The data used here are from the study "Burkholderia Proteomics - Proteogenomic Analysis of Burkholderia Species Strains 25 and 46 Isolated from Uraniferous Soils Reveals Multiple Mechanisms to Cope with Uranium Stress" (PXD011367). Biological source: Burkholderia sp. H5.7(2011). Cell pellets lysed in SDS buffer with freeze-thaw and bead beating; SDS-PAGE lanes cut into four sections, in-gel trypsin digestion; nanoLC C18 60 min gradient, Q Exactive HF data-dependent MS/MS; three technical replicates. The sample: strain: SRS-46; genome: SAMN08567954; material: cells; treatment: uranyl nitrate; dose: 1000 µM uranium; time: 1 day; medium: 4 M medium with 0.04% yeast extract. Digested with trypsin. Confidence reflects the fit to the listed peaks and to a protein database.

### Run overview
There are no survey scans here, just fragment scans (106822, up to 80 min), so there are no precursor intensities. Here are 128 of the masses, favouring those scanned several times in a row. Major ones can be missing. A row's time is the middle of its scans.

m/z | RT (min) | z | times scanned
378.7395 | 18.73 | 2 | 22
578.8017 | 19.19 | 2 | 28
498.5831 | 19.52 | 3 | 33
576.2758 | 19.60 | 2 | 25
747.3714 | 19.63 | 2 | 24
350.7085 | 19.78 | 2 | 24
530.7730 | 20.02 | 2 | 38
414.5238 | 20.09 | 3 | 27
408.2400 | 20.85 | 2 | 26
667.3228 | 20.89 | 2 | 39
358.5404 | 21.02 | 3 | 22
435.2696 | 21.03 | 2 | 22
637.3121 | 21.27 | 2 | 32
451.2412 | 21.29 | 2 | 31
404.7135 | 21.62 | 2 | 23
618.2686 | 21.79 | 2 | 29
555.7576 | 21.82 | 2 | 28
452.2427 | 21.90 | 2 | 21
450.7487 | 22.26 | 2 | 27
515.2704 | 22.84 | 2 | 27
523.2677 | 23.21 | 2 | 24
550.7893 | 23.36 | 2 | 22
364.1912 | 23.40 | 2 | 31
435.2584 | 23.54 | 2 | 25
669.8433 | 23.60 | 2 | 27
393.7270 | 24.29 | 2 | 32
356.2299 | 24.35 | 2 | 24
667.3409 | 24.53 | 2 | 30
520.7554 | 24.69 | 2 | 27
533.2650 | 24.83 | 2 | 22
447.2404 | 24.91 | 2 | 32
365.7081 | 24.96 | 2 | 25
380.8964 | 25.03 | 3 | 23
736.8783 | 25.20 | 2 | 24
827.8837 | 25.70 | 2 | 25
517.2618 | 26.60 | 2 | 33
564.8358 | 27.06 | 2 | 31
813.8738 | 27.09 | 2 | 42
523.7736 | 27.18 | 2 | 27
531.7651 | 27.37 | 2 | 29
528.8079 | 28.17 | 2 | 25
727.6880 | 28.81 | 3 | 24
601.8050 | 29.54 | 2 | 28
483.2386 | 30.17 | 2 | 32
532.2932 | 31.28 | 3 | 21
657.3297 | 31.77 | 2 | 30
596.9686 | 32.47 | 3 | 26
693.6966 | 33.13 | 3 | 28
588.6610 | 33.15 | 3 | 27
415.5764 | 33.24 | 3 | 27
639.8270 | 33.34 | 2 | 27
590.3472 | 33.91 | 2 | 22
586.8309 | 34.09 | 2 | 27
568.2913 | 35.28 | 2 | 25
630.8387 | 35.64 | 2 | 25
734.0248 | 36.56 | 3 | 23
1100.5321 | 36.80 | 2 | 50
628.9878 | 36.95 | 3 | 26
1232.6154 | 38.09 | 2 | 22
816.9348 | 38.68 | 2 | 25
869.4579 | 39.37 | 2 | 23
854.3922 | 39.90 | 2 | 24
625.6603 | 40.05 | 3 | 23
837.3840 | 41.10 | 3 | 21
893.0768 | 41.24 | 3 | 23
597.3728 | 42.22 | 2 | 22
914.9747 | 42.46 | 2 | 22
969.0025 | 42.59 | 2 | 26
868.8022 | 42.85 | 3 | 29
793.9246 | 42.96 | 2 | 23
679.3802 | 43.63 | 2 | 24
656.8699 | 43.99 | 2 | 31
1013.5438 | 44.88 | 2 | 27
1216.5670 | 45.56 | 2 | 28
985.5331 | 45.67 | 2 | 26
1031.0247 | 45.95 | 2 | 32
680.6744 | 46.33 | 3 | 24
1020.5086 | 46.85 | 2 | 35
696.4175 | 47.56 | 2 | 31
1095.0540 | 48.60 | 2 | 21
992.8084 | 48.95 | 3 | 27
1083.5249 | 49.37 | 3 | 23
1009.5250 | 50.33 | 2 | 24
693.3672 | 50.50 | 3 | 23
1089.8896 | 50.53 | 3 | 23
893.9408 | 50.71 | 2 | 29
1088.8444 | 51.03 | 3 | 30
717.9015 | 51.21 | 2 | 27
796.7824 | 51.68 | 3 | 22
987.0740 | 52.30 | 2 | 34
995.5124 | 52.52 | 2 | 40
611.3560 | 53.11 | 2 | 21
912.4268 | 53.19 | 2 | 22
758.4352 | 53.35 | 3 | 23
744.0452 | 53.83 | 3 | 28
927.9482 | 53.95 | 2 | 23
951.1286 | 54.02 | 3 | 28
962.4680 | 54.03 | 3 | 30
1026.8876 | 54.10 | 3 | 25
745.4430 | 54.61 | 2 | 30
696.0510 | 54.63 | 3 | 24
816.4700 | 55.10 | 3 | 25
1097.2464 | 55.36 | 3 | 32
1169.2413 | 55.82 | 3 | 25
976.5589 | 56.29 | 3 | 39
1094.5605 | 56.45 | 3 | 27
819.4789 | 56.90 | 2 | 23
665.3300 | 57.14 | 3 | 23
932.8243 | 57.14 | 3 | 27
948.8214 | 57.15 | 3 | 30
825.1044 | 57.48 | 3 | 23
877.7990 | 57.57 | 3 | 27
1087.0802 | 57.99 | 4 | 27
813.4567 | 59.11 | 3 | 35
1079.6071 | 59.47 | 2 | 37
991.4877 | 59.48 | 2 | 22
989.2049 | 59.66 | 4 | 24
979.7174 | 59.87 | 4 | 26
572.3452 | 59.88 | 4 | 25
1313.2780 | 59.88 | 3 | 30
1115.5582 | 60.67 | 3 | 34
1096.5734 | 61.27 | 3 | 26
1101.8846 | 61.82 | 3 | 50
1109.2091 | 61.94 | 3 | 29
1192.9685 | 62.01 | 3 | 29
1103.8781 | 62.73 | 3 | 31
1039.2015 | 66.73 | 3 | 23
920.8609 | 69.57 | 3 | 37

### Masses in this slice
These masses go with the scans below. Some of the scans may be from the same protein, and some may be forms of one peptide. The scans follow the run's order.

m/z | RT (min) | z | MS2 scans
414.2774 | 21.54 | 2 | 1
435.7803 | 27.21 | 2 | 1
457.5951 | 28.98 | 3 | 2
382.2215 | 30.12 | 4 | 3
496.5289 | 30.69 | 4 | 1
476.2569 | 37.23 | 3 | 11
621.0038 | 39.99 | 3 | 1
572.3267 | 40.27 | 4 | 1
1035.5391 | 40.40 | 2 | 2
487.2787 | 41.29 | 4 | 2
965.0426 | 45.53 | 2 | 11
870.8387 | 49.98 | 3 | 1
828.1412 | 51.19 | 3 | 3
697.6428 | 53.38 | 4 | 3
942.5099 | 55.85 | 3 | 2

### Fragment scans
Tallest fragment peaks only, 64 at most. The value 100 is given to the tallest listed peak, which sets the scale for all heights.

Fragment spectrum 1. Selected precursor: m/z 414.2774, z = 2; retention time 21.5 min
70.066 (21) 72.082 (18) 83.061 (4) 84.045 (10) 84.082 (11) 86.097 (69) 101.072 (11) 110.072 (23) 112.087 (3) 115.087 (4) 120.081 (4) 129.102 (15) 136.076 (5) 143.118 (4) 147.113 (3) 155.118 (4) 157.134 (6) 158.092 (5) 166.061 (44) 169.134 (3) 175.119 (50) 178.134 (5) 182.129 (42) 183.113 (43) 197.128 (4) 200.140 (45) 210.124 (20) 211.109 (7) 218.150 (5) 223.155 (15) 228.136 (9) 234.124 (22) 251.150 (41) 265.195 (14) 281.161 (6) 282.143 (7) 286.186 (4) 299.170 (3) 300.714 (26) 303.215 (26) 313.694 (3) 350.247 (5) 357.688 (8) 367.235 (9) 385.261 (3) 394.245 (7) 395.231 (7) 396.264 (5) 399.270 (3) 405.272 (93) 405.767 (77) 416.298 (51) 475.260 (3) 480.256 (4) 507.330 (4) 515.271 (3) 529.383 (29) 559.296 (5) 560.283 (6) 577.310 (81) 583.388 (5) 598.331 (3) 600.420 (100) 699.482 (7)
Peaks accounted for: 72.082 -> immonium V | 84.045 -> immonium Q-NH3 | 84.082 -> immonium K-NH3 | 86.097 -> immonium L/I | 101.072 -> a1 | 112.087 -> immonium R-NH3 | 158.092 -> y1-NH3 | 175.119 -> y1 | 200.140 -> a2 | 210.124 -> b2-H2O | 211.109 -> b2-NH3 | 228.136 -> b2 | 265.195 -> y4^2+ | 281.161 -> b3-H2O | 282.143 -> b3-NH3 | 286.186 -> y2-NH3 | 299.170 -> b3 | 300.714 -> y5^2+ | 303.215 -> y2 | 350.247 -> y6^2+ | 394.245 -> b4-H2O | 395.231 -> b4-NH3 | 399.270 -> y3-NH3 | 405.272 -> precursor-H2O^2+ | 405.767 -> precursor-NH3^2+ | 416.298 -> y3 | 507.330 -> b5-H2O | 529.383 -> y4 | 583.388 -> y5-NH3 | 600.420 -> y5 | 699.482 -> y6
Suggested sequence: QVALIKR (0.99)
Source protein: ABC transporter substrate-binding protein (C5615_35450, A0A2S8I2W0, Burkholderia cepacia)

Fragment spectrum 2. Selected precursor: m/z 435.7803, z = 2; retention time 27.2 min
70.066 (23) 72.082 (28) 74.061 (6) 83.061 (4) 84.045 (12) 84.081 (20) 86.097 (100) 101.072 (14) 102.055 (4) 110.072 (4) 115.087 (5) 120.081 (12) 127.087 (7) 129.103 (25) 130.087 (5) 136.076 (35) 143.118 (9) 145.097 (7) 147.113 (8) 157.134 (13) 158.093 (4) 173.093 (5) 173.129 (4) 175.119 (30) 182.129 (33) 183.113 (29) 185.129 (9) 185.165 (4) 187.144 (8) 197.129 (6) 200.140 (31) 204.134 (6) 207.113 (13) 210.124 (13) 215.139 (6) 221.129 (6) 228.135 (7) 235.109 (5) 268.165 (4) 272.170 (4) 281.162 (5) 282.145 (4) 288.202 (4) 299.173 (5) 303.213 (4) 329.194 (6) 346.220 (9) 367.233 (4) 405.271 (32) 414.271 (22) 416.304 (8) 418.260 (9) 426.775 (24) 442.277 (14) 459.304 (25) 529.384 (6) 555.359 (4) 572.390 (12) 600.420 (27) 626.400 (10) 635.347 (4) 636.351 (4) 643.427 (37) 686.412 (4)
Relative to scan 1, this peptide measures about 43.01 Da heavier. Shared peaks include scan 1's b2, b3 and y1. Shifted by that mass: that scan's y2 to 346.220, y3 to 459.304, y4 to 572.390, y5 to 643.427.
Peaks accounted for: 72.082 -> immonium V | 84.045 -> immonium Q-NH3 | 86.097 -> immonium L/I | 101.072 -> a1 | 157.134 -> int. AL-CO | 158.093 -> y1-NH3 | 175.119 -> y1 | 185.129 -> int. AL | 200.140 -> a2 | 210.124 -> b2-H2O | 228.135 -> b2 | 281.162 -> b3-H2O | 282.145 -> b3-NH3 | 299.173 -> b3 | 329.194 -> y2-NH3 | 346.220 -> y2 | 426.775 -> precursor-H2O^2+ | 442.277 -> y3-NH3 | 459.304 -> y3 | 555.359 -> y4-NH3 | 572.390 -> y4 | 626.400 -> y5-NH3 | 643.427 -> y5
Suggested sequence: QVALIK[+43.0058]R (0.90)
Source protein: ABC transporter substrate-binding protein (C5615_35450, A0A2S8I2W0, Burkholderia cepacia)

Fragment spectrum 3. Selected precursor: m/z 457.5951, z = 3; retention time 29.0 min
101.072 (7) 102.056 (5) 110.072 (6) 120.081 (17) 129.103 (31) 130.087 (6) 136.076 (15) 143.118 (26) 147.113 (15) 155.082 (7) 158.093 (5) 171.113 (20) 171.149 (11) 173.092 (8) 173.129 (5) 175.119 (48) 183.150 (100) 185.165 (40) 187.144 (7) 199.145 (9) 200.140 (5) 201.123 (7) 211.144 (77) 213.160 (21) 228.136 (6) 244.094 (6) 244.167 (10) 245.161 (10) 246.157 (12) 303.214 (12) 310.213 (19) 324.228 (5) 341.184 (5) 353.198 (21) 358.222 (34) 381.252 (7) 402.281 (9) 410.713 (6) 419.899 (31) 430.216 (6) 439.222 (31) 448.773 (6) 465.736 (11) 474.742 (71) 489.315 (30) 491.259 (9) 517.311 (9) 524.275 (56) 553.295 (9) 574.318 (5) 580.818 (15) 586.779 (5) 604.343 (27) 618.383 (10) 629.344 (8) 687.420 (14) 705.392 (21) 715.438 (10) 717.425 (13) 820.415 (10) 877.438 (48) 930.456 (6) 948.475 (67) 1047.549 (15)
Peaks accounted for: 143.118 -> int. VA-CO | 158.093 -> y1-NH3 | 171.113 -> int. VA | 175.119 -> y1 | 183.150 -> a2 | 185.165 -> int. LV-CO | 211.144 -> b2 | 213.160 -> int. LV | 228.136 -> int. VAG | 244.094 -> int. AGD | 245.161 -> y4^2+ | 303.214 -> y2 | 310.213 -> int. PLV | 324.228 -> b3 | 353.198 -> y6^2+ | 381.252 -> int. PLVA | 402.281 -> y3 | 410.713 -> y7^2+ | 419.899 -> y12^3+ | 430.216 -> y8-H2O^2+ | 439.222 -> y8^2+ | 465.736 -> y9-H2O^2+ | 474.742 -> y9^2+ | 489.315 -> y4 | 524.275 -> y10^2+ | 553.295 -> int. PLVAGD | 580.818 -> y11^2+ | 604.343 -> y5 | 629.344 -> y12^2+ | 705.392 -> y6 | 820.415 -> y7 | 877.438 -> y8 | 948.475 -> y9 | 1047.549 -> y10
Suggested sequence: IPLVAGDTDSVKR (0.99)
Source protein: ABC transporter substrate-binding protein (C5615_35450, A0A2S8I2W0, Burkholderia cepacia)

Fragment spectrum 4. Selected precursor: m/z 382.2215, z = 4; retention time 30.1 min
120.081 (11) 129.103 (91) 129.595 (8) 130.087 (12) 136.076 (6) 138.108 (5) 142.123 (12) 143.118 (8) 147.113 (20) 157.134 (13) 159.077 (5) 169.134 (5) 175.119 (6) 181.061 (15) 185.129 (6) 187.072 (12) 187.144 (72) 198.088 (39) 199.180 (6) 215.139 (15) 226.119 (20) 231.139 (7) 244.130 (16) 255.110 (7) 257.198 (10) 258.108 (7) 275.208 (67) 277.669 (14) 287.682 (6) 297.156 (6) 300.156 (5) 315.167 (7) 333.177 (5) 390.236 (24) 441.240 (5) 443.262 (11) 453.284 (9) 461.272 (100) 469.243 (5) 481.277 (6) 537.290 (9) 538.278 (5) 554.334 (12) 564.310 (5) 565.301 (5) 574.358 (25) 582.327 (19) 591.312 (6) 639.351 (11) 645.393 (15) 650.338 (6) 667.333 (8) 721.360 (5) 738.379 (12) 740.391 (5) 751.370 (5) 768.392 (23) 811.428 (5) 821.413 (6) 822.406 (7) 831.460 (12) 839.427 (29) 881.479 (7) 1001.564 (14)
Peaks accounted for: 129.103 -> y1-H2O | 130.087 -> y1-NH3 | 147.113 -> y1 | 231.139 -> y4^2+ | 287.682 -> y5^2+ | 315.167 -> y3-H2O | 333.177 -> y3 | 443.262 -> y4-H2O | 461.272 -> y4 | 481.277 -> b5-H2O | 574.358 -> y5 | 811.428 -> a8 | 821.413 -> b8-H2O | 822.406 -> b8-NH3 | 839.427 -> b8
Suggested sequence: QGVTLAPD[+57.0215]LLKDAK (0.25); or [+57.0215]-QGVTLAPDLLKDAK (0.10); or other (0.65)
Same sequence; the site is what is uncertain.
Source protein: ABC transporter substrate-binding protein (C5615_35450, A0A2S8I2W0, Burkholderia cepacia), if the peptide is right

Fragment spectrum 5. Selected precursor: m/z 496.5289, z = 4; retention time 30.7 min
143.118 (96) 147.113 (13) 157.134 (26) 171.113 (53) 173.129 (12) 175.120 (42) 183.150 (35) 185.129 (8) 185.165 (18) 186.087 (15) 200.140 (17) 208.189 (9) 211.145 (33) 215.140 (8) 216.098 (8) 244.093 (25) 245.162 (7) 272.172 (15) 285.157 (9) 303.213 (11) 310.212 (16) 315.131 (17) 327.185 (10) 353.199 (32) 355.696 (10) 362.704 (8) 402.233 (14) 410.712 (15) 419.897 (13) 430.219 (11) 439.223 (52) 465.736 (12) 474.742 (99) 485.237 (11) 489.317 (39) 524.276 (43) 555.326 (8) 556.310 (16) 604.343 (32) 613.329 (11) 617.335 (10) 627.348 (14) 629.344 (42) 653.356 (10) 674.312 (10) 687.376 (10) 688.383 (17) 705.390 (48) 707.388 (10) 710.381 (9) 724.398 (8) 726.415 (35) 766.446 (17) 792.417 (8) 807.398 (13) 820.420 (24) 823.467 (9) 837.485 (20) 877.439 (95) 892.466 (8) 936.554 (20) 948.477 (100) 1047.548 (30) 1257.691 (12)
Relative to scan 3, the neutral mass is about 612.32 Da heavier. Recurring here: that scan's y8, y8^2+, y9, y9^2+, y10, y10^2+, y12^2+ and y12^3+. Moved by the same mass: scan 3's b2 to 823.467 (b8 here), b3 to 936.554 (b9 here).
Peaks accounted for: 143.118 -> a2 | 171.113 -> b2 | 175.120 -> y1 | 183.150 -> int. IP-CO | 186.087 -> int. AN | 200.140 -> int. AK | 211.145 -> int. IP | 216.098 -> int. NE-CO | 244.093 -> int. NE | 245.162 -> y4^2+ | 285.157 -> b3 | 303.213 -> y2 | 310.212 -> int. PLV | 315.131 -> int. ANE | 353.199 -> y6^2+ | 410.712 -> y7^2+ | 419.897 -> y12^3+ | 430.219 -> y8-H2O^2+ | 439.223 -> y8^2+ | 465.736 -> y9-H2O^2+ | 474.742 -> y9^2+ | 485.237 -> b5 | 489.317 -> y4 | 524.276 -> y10^2+ | 604.343 -> y5 | 613.329 -> b6 | 629.344 -> y12^2+ | 687.376 -> y6-H2O | 705.390 -> y6 | 726.415 -> b7 | 820.420 -> y7 | 823.467 -> b8 | 877.439 -> y8 | 936.554 -> b9 | 948.477 -> y9 | 1047.548 -> y10 | 1257.691 -> y12
Suggested sequence: VANEAKIPLVAGDTDSVKR (0.99)
Source protein: ABC transporter substrate-binding protein (C5615_35450, A0A2S8I2W0, Burkholderia cepacia)

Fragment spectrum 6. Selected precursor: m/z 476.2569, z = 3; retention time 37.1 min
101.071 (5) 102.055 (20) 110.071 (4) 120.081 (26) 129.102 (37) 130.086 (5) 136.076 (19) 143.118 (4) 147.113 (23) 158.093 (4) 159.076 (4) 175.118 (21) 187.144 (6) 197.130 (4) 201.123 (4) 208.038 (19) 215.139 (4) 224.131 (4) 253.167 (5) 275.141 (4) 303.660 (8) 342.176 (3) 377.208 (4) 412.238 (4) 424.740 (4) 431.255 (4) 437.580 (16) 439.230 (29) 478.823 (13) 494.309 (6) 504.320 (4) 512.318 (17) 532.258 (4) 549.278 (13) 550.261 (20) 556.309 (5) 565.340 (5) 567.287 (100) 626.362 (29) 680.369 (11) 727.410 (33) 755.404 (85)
Peaks accounted for: none
Suggested sequence: no confident match

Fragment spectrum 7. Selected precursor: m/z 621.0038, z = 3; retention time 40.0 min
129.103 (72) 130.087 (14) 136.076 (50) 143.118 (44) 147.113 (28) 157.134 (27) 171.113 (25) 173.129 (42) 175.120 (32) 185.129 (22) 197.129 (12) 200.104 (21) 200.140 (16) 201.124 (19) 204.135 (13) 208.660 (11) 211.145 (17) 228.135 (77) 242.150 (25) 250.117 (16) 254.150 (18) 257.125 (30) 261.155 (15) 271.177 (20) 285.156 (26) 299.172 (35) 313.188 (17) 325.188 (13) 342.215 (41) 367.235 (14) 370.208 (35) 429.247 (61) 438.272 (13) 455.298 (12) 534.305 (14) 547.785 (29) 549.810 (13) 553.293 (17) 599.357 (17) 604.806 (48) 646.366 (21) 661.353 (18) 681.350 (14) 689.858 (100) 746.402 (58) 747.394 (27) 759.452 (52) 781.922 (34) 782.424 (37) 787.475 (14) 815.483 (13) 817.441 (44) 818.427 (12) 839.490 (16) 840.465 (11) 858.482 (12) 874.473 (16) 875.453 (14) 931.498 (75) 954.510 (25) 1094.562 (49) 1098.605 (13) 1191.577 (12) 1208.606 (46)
Peaks accounted for: 129.103 -> y1-H2O | 130.087 -> y1-NH3 | 136.076 -> immonium Y | 143.118 -> int. GI-CO | 147.113 -> y1 | 157.134 -> int. IA-CO | 171.113 -> int. GI | 185.129 -> int. IA | 200.140 -> a3 | 204.135 -> y2 | 228.135 -> b3 | 242.150 -> int. GIA | 271.177 -> a4 | 285.156 -> int. GIN | 299.172 -> b4 | 313.188 -> int. GIAA | 342.215 -> a5 | 370.208 -> b5 | 547.785 -> y10^2+ | 604.806 -> y11^2+ | 646.366 -> y6 | 661.353 -> y12^2+ | 681.350 -> y13-NH3^2+ | 689.858 -> y13^2+ | 746.402 -> y14^2+ | 759.452 -> y7 | 781.922 -> y15^2+ | 782.424 -> y15^2+ isotope | 817.441 -> y16^2+ | 874.473 -> y8 | 931.498 -> y9 | 1094.562 -> y10 | 1191.577 -> y11-NH3 | 1208.606 -> y11
Suggested sequence: GGIAALGINYGDLGRQTGK (0.99)
Source protein: ABC transporter substrate-binding protein (C5615_35450, A0A2S8I2W0, Burkholderia cepacia)

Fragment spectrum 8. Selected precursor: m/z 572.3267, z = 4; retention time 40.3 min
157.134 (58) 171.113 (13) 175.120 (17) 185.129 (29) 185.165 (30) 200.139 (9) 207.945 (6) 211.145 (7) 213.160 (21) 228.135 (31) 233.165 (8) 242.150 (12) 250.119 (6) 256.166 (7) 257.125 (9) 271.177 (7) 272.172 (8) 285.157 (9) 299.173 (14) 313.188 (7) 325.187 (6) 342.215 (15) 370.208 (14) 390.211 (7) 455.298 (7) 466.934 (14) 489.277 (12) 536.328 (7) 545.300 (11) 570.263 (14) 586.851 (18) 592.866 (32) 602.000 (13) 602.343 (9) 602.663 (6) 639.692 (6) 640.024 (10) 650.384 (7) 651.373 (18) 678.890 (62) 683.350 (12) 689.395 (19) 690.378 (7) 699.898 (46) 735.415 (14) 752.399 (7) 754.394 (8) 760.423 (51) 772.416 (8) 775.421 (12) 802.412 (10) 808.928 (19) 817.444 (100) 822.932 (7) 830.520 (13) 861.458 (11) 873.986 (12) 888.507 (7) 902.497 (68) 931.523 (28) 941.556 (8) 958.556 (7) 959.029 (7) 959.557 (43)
Compared with scan 7, the neutral mass is about 425.29 Da heavier. Shared peaks include that scan's b3, b4 and b5. Shifted by that mass, divided by the ion's charge: that scan's y10^2+ to 760.423 (y14^2+ here), y11^2+ to 817.444 (y15^2+ here), y12^2+ to 873.986 (y16^2+ here), y13^2+ to 902.497 (y17^2+ here).
Peaks accounted for: 157.134 -> int. IA-CO | 171.113 -> int. GI | 175.120 -> y1 | 185.129 -> int. IA | 200.139 -> a3 | 228.135 -> b3 | 242.150 -> int. GIA | 256.166 -> int. IAA | 271.177 -> a4 | 285.157 -> int. GIN | 299.173 -> b4 | 313.188 -> int. GIAA | 342.215 -> a5 | 370.208 -> b5 | 536.328 -> y10^2+ | 545.300 -> y15^3+ | 592.866 -> y11^2+ | 602.000 -> y17^3+ | 639.692 -> y18^3+ | 640.024 -> y18^3+ isotope | 650.384 -> y12^2+ | 678.890 -> y13^2+ | 760.423 -> y14^2+ | 808.928 -> y15-NH3^2+ | 817.444 -> y15^2+ | 873.986 -> y16^2+ | 902.497 -> y17^2+
Suggested sequence: GGIAALGINYGDLGRQTGKVVAR (0.99)
Source protein: ABC transporter substrate-binding protein (C5615_35450, A0A2S8I2W0, Burkholderia cepacia)

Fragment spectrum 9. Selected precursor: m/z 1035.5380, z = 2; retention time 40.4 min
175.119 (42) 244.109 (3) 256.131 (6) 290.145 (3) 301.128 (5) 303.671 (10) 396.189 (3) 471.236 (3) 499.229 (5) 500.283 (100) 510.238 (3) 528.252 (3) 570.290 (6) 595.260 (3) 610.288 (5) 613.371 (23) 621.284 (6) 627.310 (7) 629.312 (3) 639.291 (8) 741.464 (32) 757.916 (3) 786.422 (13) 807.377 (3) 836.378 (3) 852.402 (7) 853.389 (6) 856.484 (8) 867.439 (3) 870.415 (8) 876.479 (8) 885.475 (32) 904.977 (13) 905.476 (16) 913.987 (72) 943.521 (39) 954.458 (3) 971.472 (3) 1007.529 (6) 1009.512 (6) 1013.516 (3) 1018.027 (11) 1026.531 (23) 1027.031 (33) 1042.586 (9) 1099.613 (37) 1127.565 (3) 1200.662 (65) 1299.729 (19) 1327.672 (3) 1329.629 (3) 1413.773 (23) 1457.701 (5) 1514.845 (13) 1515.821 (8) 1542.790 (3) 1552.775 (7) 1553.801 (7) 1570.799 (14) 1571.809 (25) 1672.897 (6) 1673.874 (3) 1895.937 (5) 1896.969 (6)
Peaks accounted for: none
Suggested sequence: unidentified

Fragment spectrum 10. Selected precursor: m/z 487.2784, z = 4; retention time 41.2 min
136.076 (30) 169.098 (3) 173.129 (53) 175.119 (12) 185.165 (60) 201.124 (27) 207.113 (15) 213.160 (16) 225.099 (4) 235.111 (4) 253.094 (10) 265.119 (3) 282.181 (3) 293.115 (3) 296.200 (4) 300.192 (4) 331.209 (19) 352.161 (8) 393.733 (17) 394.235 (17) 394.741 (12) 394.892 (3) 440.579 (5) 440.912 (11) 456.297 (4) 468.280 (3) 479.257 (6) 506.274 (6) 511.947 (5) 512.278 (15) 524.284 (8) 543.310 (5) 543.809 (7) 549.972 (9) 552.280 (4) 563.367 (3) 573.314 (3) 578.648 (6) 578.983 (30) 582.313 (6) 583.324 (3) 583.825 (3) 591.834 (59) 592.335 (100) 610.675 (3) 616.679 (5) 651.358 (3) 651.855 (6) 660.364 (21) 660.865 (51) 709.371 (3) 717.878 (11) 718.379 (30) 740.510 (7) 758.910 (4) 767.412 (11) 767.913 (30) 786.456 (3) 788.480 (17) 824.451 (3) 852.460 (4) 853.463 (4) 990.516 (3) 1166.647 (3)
Peaks accounted for: 175.119 -> y1 | 185.165 -> a2 | 213.160 -> b2 | 282.181 -> b3-H2O | 300.192 -> b3 | 331.209 -> y3 | 352.161 -> int. VDH | 393.733 -> y7^2+ | 394.892 -> y11^3+ | 440.579 -> y12^3+ | 511.947 -> y14^3+ | 543.310 -> y10^2+ | 543.809 -> y10^2+ isotope | 578.648 -> y16^3+ | 583.324 -> y11-NH3^2+ | 583.825 -> y11-NH3^2+ isotope | 591.834 -> y11^2+ | 651.358 -> y12-H2O^2+ | 651.855 -> y12-NH3^2+ | 660.364 -> y12^2+ | 717.878 -> y13^2+ | 767.412 -> y14^2+ | 786.456 -> y7
Suggested sequence: VLSIVDHPALDAIRDGVR (0.99)
Source protein: ABC transporter substrate-binding protein (C5615_35450, A0A2S8I2W0, Burkholderia cepacia)

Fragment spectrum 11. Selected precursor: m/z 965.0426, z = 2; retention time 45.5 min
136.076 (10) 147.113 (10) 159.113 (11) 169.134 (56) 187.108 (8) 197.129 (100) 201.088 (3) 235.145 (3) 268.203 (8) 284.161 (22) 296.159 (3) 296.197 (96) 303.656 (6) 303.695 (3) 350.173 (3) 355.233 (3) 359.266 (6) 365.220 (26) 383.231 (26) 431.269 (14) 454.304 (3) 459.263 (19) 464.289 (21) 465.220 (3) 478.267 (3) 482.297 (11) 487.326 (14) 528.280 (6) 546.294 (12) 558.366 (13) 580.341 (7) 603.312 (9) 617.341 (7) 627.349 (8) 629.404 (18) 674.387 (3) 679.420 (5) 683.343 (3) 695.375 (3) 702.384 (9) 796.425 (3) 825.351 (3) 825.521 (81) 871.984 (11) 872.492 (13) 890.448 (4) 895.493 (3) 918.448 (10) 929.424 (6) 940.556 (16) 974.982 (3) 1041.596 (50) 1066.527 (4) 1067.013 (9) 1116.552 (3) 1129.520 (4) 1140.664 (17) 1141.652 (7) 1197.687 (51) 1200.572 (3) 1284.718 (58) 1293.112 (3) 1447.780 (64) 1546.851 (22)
Peaks accounted for: 136.076 -> immonium Y | 147.113 -> y1 | 159.113 -> a2 | 169.134 -> int. VP-CO | 187.108 -> b2 | 197.129 -> int. VP | 284.161 -> b3 | 296.197 -> int. VPV | 350.173 -> int. VYS | 355.233 -> a4 | 359.266 -> y3 | 365.220 -> b4-H2O | 383.231 -> b4 | 454.304 -> a5 | 459.263 -> int. PVVY | 464.289 -> b5-H2O | 482.297 -> b5 | 487.326 -> y4 | 546.294 -> int. PVVYS | 558.366 -> y5 | 603.312 -> int. PVVYSG | 627.349 -> b6-H2O | 629.404 -> y6 | 825.521 -> y8 | 871.984 -> y17^2+ | 872.492 -> y17^2+ isotope | 940.556 -> y9 | 1041.596 -> y10 | 1140.664 -> y11 | 1197.687 -> y12 | 1284.718 -> y13 | 1447.780 -> y14 | 1546.851 -> y15
Suggested sequence: SVPVVYSGVTDPVAAQLVK (0.99)
Source protein: ABC transporter substrate-binding protein (C5615_35450, A0A2S8I2W0, Burkholderia cepacia)

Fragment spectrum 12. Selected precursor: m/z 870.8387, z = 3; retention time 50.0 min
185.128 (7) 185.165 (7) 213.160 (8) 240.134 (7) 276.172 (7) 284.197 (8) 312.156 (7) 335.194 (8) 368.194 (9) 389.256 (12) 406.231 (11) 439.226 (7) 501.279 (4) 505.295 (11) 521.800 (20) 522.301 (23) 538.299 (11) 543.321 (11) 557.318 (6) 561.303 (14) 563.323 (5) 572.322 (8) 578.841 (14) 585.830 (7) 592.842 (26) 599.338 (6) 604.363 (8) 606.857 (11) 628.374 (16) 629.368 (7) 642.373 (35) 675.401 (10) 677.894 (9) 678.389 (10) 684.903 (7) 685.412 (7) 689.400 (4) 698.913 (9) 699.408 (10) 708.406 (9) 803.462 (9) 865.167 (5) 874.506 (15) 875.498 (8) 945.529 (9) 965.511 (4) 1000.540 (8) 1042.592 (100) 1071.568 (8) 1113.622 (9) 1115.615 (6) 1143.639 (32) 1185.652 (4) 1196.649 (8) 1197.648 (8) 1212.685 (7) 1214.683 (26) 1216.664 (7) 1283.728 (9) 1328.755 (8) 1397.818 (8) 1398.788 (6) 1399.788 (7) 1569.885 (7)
Peaks accounted for: 185.128 -> int. AI | 185.165 -> int. VI-CO | 213.160 -> int. VI | 240.134 -> int. PAA | 276.172 -> b2 | 284.197 -> int. IVA | 312.156 -> int. PDV | 368.194 -> int. PAAQ | 521.800 -> y11^2+ | 522.301 -> y11^2+ isotope | 557.318 -> b10^2+ | 561.303 -> b5 | 563.323 -> y12-H2O^2+ | 572.322 -> y12^2+ | 599.338 -> y13-NH3^2+ | 606.857 -> b11^2+ | 642.373 -> b12^2+ | 675.401 -> y7 | 689.400 -> b6 | 698.913 -> b13^2+ | 699.408 -> b13^2+ isotope | 803.462 -> y8 | 865.167 -> precursor-NH3^3+ | 874.506 -> y9 | 945.529 -> y10 | 1000.540 -> b9 | 1042.592 -> y11 | 1113.622 -> b10 | 1143.639 -> y12 | 1196.649 -> y13-H2O | 1197.648 -> y13-NH3 | 1212.685 -> b11 | 1214.683 -> y13 | 1283.728 -> b12 | 1398.788 -> y15 | 1399.788 -> y15 isotope
Suggested sequence: KFVGD[+14.0157]KPDVIVAIATPAAQSVVAATK (0.65); or K[+14.0157]FVGDKPDVIVAIATPAAQSVVAATK (0.20); or other (0.15)
Same sequence; the site is what is uncertain.
Source protein: ABC transporter substrate-binding protein (C5615_35450, A0A2S8I2W0, Burkholderia cepacia)

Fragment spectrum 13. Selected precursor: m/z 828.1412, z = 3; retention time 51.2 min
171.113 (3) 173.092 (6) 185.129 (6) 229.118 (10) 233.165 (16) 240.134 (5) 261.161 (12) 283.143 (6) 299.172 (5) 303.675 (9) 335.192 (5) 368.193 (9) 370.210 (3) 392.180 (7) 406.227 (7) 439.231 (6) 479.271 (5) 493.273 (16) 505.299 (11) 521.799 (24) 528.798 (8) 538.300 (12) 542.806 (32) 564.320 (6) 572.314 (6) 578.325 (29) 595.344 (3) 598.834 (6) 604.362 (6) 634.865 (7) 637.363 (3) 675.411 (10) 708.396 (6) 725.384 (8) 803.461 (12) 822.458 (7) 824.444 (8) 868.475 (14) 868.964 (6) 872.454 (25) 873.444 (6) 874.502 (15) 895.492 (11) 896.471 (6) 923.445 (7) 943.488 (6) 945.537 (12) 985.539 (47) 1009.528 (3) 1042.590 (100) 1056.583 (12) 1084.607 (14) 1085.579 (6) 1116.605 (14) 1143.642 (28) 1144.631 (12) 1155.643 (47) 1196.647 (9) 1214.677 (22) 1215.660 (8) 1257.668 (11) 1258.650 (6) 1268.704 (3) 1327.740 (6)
Peaks accounted for: none
Suggested sequence: unidentified

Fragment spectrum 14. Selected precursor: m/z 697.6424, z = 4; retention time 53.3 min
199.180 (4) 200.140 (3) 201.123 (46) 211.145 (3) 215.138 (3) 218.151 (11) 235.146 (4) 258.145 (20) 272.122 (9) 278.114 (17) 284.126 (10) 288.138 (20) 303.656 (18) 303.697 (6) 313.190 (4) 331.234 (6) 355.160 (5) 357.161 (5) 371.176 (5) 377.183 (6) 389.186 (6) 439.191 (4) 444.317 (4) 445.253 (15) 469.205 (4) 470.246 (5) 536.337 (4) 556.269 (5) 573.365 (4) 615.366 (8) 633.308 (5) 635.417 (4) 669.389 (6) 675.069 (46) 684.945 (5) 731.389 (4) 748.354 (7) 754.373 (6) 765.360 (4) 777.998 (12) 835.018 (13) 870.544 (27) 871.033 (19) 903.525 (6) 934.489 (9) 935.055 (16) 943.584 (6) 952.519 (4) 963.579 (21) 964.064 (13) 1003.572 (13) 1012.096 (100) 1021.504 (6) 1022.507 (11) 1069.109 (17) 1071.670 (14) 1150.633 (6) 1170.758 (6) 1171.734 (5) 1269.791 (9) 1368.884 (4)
Peaks accounted for: 200.140 -> y2-H2O | 201.123 -> b2 | 218.151 -> y2 | 258.145 -> b3 | 278.114 -> int. YN | 284.126 -> int. PGE | 288.138 -> int. VGM | 331.234 -> y3 | 355.160 -> int. PGEA | 371.176 -> b4-H2O | 377.183 -> int. VYN | 389.186 -> b4 | 444.317 -> y4 | 469.205 -> int. PGEAN | 470.246 -> b5-H2O | 536.337 -> y9^2+ | 573.365 -> y5 | 633.308 -> b6-H2O | 635.417 -> y11^2+ | 675.069 -> y19^3+ | 684.945 -> y12^2+ | 765.360 -> b7 | 777.998 -> y14^2+ | 835.018 -> y15^2+ | 870.544 -> y16^2+ | 935.055 -> y17^2+ | 943.584 -> y8 | 963.579 -> y18^2+ | 1003.572 -> y19-NH3^2+ | 1012.096 -> y19^2+ | 1069.109 -> y20^2+ | 1071.670 -> y9 | 1150.633 -> y21^2+ | 1170.758 -> y10 | 1269.791 -> y11 | 1368.884 -> y12
Suggested sequence: TVGMVYNPGEANSVVVVKELKELLAK (0.50); or TVGMVYNPGEANSVVVVKELKEILAK (0.50)
I/L variants: identical fragment masses.
Source protein: ABC transporter substrate-binding protein (C5615_35450, A0A2S8I2W0, Burkholderia cepacia)

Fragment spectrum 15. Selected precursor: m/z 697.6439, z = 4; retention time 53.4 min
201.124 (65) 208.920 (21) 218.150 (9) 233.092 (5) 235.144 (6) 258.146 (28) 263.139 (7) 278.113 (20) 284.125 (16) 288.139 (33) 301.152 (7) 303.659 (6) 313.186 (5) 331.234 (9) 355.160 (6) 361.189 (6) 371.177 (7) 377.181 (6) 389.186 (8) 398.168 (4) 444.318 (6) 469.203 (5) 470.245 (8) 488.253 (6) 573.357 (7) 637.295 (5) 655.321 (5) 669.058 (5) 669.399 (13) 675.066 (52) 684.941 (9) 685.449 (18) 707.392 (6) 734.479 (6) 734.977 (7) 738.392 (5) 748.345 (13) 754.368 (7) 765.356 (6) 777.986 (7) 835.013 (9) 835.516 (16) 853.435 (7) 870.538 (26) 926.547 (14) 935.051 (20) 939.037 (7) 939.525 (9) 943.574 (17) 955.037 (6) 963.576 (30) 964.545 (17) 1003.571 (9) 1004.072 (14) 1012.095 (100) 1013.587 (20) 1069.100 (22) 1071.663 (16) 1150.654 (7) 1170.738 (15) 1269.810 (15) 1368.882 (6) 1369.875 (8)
Peaks accounted for: 201.124 -> b2 | 218.150 -> y2 | 235.144 -> int. VY-CO | 258.146 -> b3 | 263.139 -> int. VY | 278.113 -> int. YN | 284.125 -> int. PGE | 288.139 -> int. VGM | 301.152 -> int. NSV | 331.234 -> y3 | 355.160 -> int. PGEA | 361.189 -> a4 | 371.177 -> b4-H2O | 377.181 -> int. VYN | 389.186 -> b4 | 398.168 -> int. NPGE | 444.318 -> y4 | 469.203 -> int. PGEAN | 470.245 -> b5-H2O | 488.253 -> b5 | 573.357 -> y5 | 675.066 -> y19^3+ | 684.941 -> y12^2+ | 734.479 -> y13^2+ | 734.977 -> y13^2+ isotope | 748.345 -> b7-NH3 | 765.356 -> b7 | 777.986 -> y14^2+ | 835.013 -> y15^2+ | 835.516 -> y15^2+ isotope | 870.538 -> y16^2+ | 926.547 -> y8-NH3 | 935.051 -> y17^2+ | 943.574 -> y8 | 955.037 -> y18-NH3^2+ | 963.576 -> y18^2+ | 1003.571 -> y19-NH3^2+ | 1004.072 -> y19-NH3^2+ isotope | 1012.095 -> y19^2+ | 1069.100 -> y20^2+ | 1071.663 -> y9 | 1150.654 -> y21^2+ | 1170.738 -> y10 | 1269.810 -> y11 | 1368.882 -> y12 | 1369.875 -> y12 isotope
Suggested sequence: TVGMVYNPGEANSVVVVKELKELLAK (0.50); or TVGMVYNPGEANSVVVVKELKEILAK (0.50)
I/L variants: identical fragment masses.
Source protein: ABC transporter substrate-binding protein (C5615_35450, A0A2S8I2W0, Burkholderia cepacia)

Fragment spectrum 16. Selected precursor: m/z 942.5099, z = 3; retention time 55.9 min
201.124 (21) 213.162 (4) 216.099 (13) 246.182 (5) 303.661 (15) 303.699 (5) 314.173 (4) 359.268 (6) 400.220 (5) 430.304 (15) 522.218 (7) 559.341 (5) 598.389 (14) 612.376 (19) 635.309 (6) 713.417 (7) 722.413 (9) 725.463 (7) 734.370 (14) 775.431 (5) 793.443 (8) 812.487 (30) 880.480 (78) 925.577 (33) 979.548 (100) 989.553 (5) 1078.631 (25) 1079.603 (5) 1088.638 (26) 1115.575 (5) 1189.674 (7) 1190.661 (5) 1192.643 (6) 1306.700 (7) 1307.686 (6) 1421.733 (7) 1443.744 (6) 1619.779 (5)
Peaks accounted for: 201.124 -> b2 | 213.162 -> int. VI | 216.099 -> int. TN | 246.182 -> y2 | 314.173 -> int. VDV | 359.268 -> y3 | 400.220 -> int. GKVD | 430.304 -> y4 | 559.341 -> y5 | 598.389 -> b6 | 713.417 -> b7 | 722.413 -> y6 | 775.431 -> y7-H2O | 793.443 -> y7 | 812.487 -> b8 | 880.480 -> y8 | 925.577 -> b9 | 979.548 -> y9 | 1078.631 -> y10 | 1088.638 -> b10 | 1189.674 -> b11 | 1192.643 -> y11 | 1306.700 -> y12 | 1421.733 -> y13 | 1619.779 -> y15-NH3
Suggested sequence: SLIGKVDVIYTNTDNNVVSAYEALVK (0.99)
Source protein: ABC transporter substrate-binding protein (C5615_35450, A0A2S8I2W0, Burkholderia cepacia)

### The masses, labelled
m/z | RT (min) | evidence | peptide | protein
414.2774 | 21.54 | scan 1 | QVALIKR | ABC transporter substrate-binding protein (A0A2S8I2W0)
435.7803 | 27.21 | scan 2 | QVALIK[+43.0058]R | ABC transporter substrate-binding protein (A0A2S8I2W0)
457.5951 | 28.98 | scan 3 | IPLVAGDTDSVKR | ABC transporter substrate-binding protein (A0A2S8I2W0)
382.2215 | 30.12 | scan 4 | QGVTLAPD[+57.0215]LLKDAK (only a guess) | ABC transporter substrate-binding protein (A0A2S8I2W0), if the peptide is right
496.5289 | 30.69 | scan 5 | VANEAKIPLVAGDTDSVKR | ABC transporter substrate-binding protein (A0A2S8I2W0)
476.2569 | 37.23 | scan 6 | no label | -
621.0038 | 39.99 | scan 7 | GGIAALGINYGDLGRQTGK | ABC transporter substrate-binding protein (A0A2S8I2W0)
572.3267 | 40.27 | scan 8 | GGIAALGINYGDLGRQTGKVVAR | ABC transporter substrate-binding protein (A0A2S8I2W0)
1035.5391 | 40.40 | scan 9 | no label | -
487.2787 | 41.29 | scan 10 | VLSIVDHPALDAIRDGVR | ABC transporter substrate-binding protein (A0A2S8I2W0)
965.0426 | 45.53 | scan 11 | SVPVVYSGVTDPVAAQLVK | ABC transporter substrate-binding protein (A0A2S8I2W0)
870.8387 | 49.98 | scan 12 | KFVGD[+14.0157]KPDVIVAIATPAAQSVVAATK (site uncertain) | ABC transporter substrate-binding protein (A0A2S8I2W0)
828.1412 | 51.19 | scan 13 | no label | -
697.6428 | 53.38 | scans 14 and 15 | TVGMVYNPGEANSVVVVKELKELLAK (I or L uncertain) | ABC transporter substrate-binding protein (A0A2S8I2W0)
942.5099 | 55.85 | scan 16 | SLIGKVDVIYTNTDNNVVSAYEALVK | ABC transporter substrate-binding protein (A0A2S8I2W0)

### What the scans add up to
- Scans 1, 2, 3, 5, 7, 8, 10, 11, 12, 14, 15 and 16: 10 peptides of ABC transporter substrate-binding protein (C5615_35450, A0A2S8I2W0, Burkholderia cepacia). These scans cover residues 32-49, 82-126, 147-153, 160-185 and 207-274 of its 321 residues. Scan 4 may belong here too.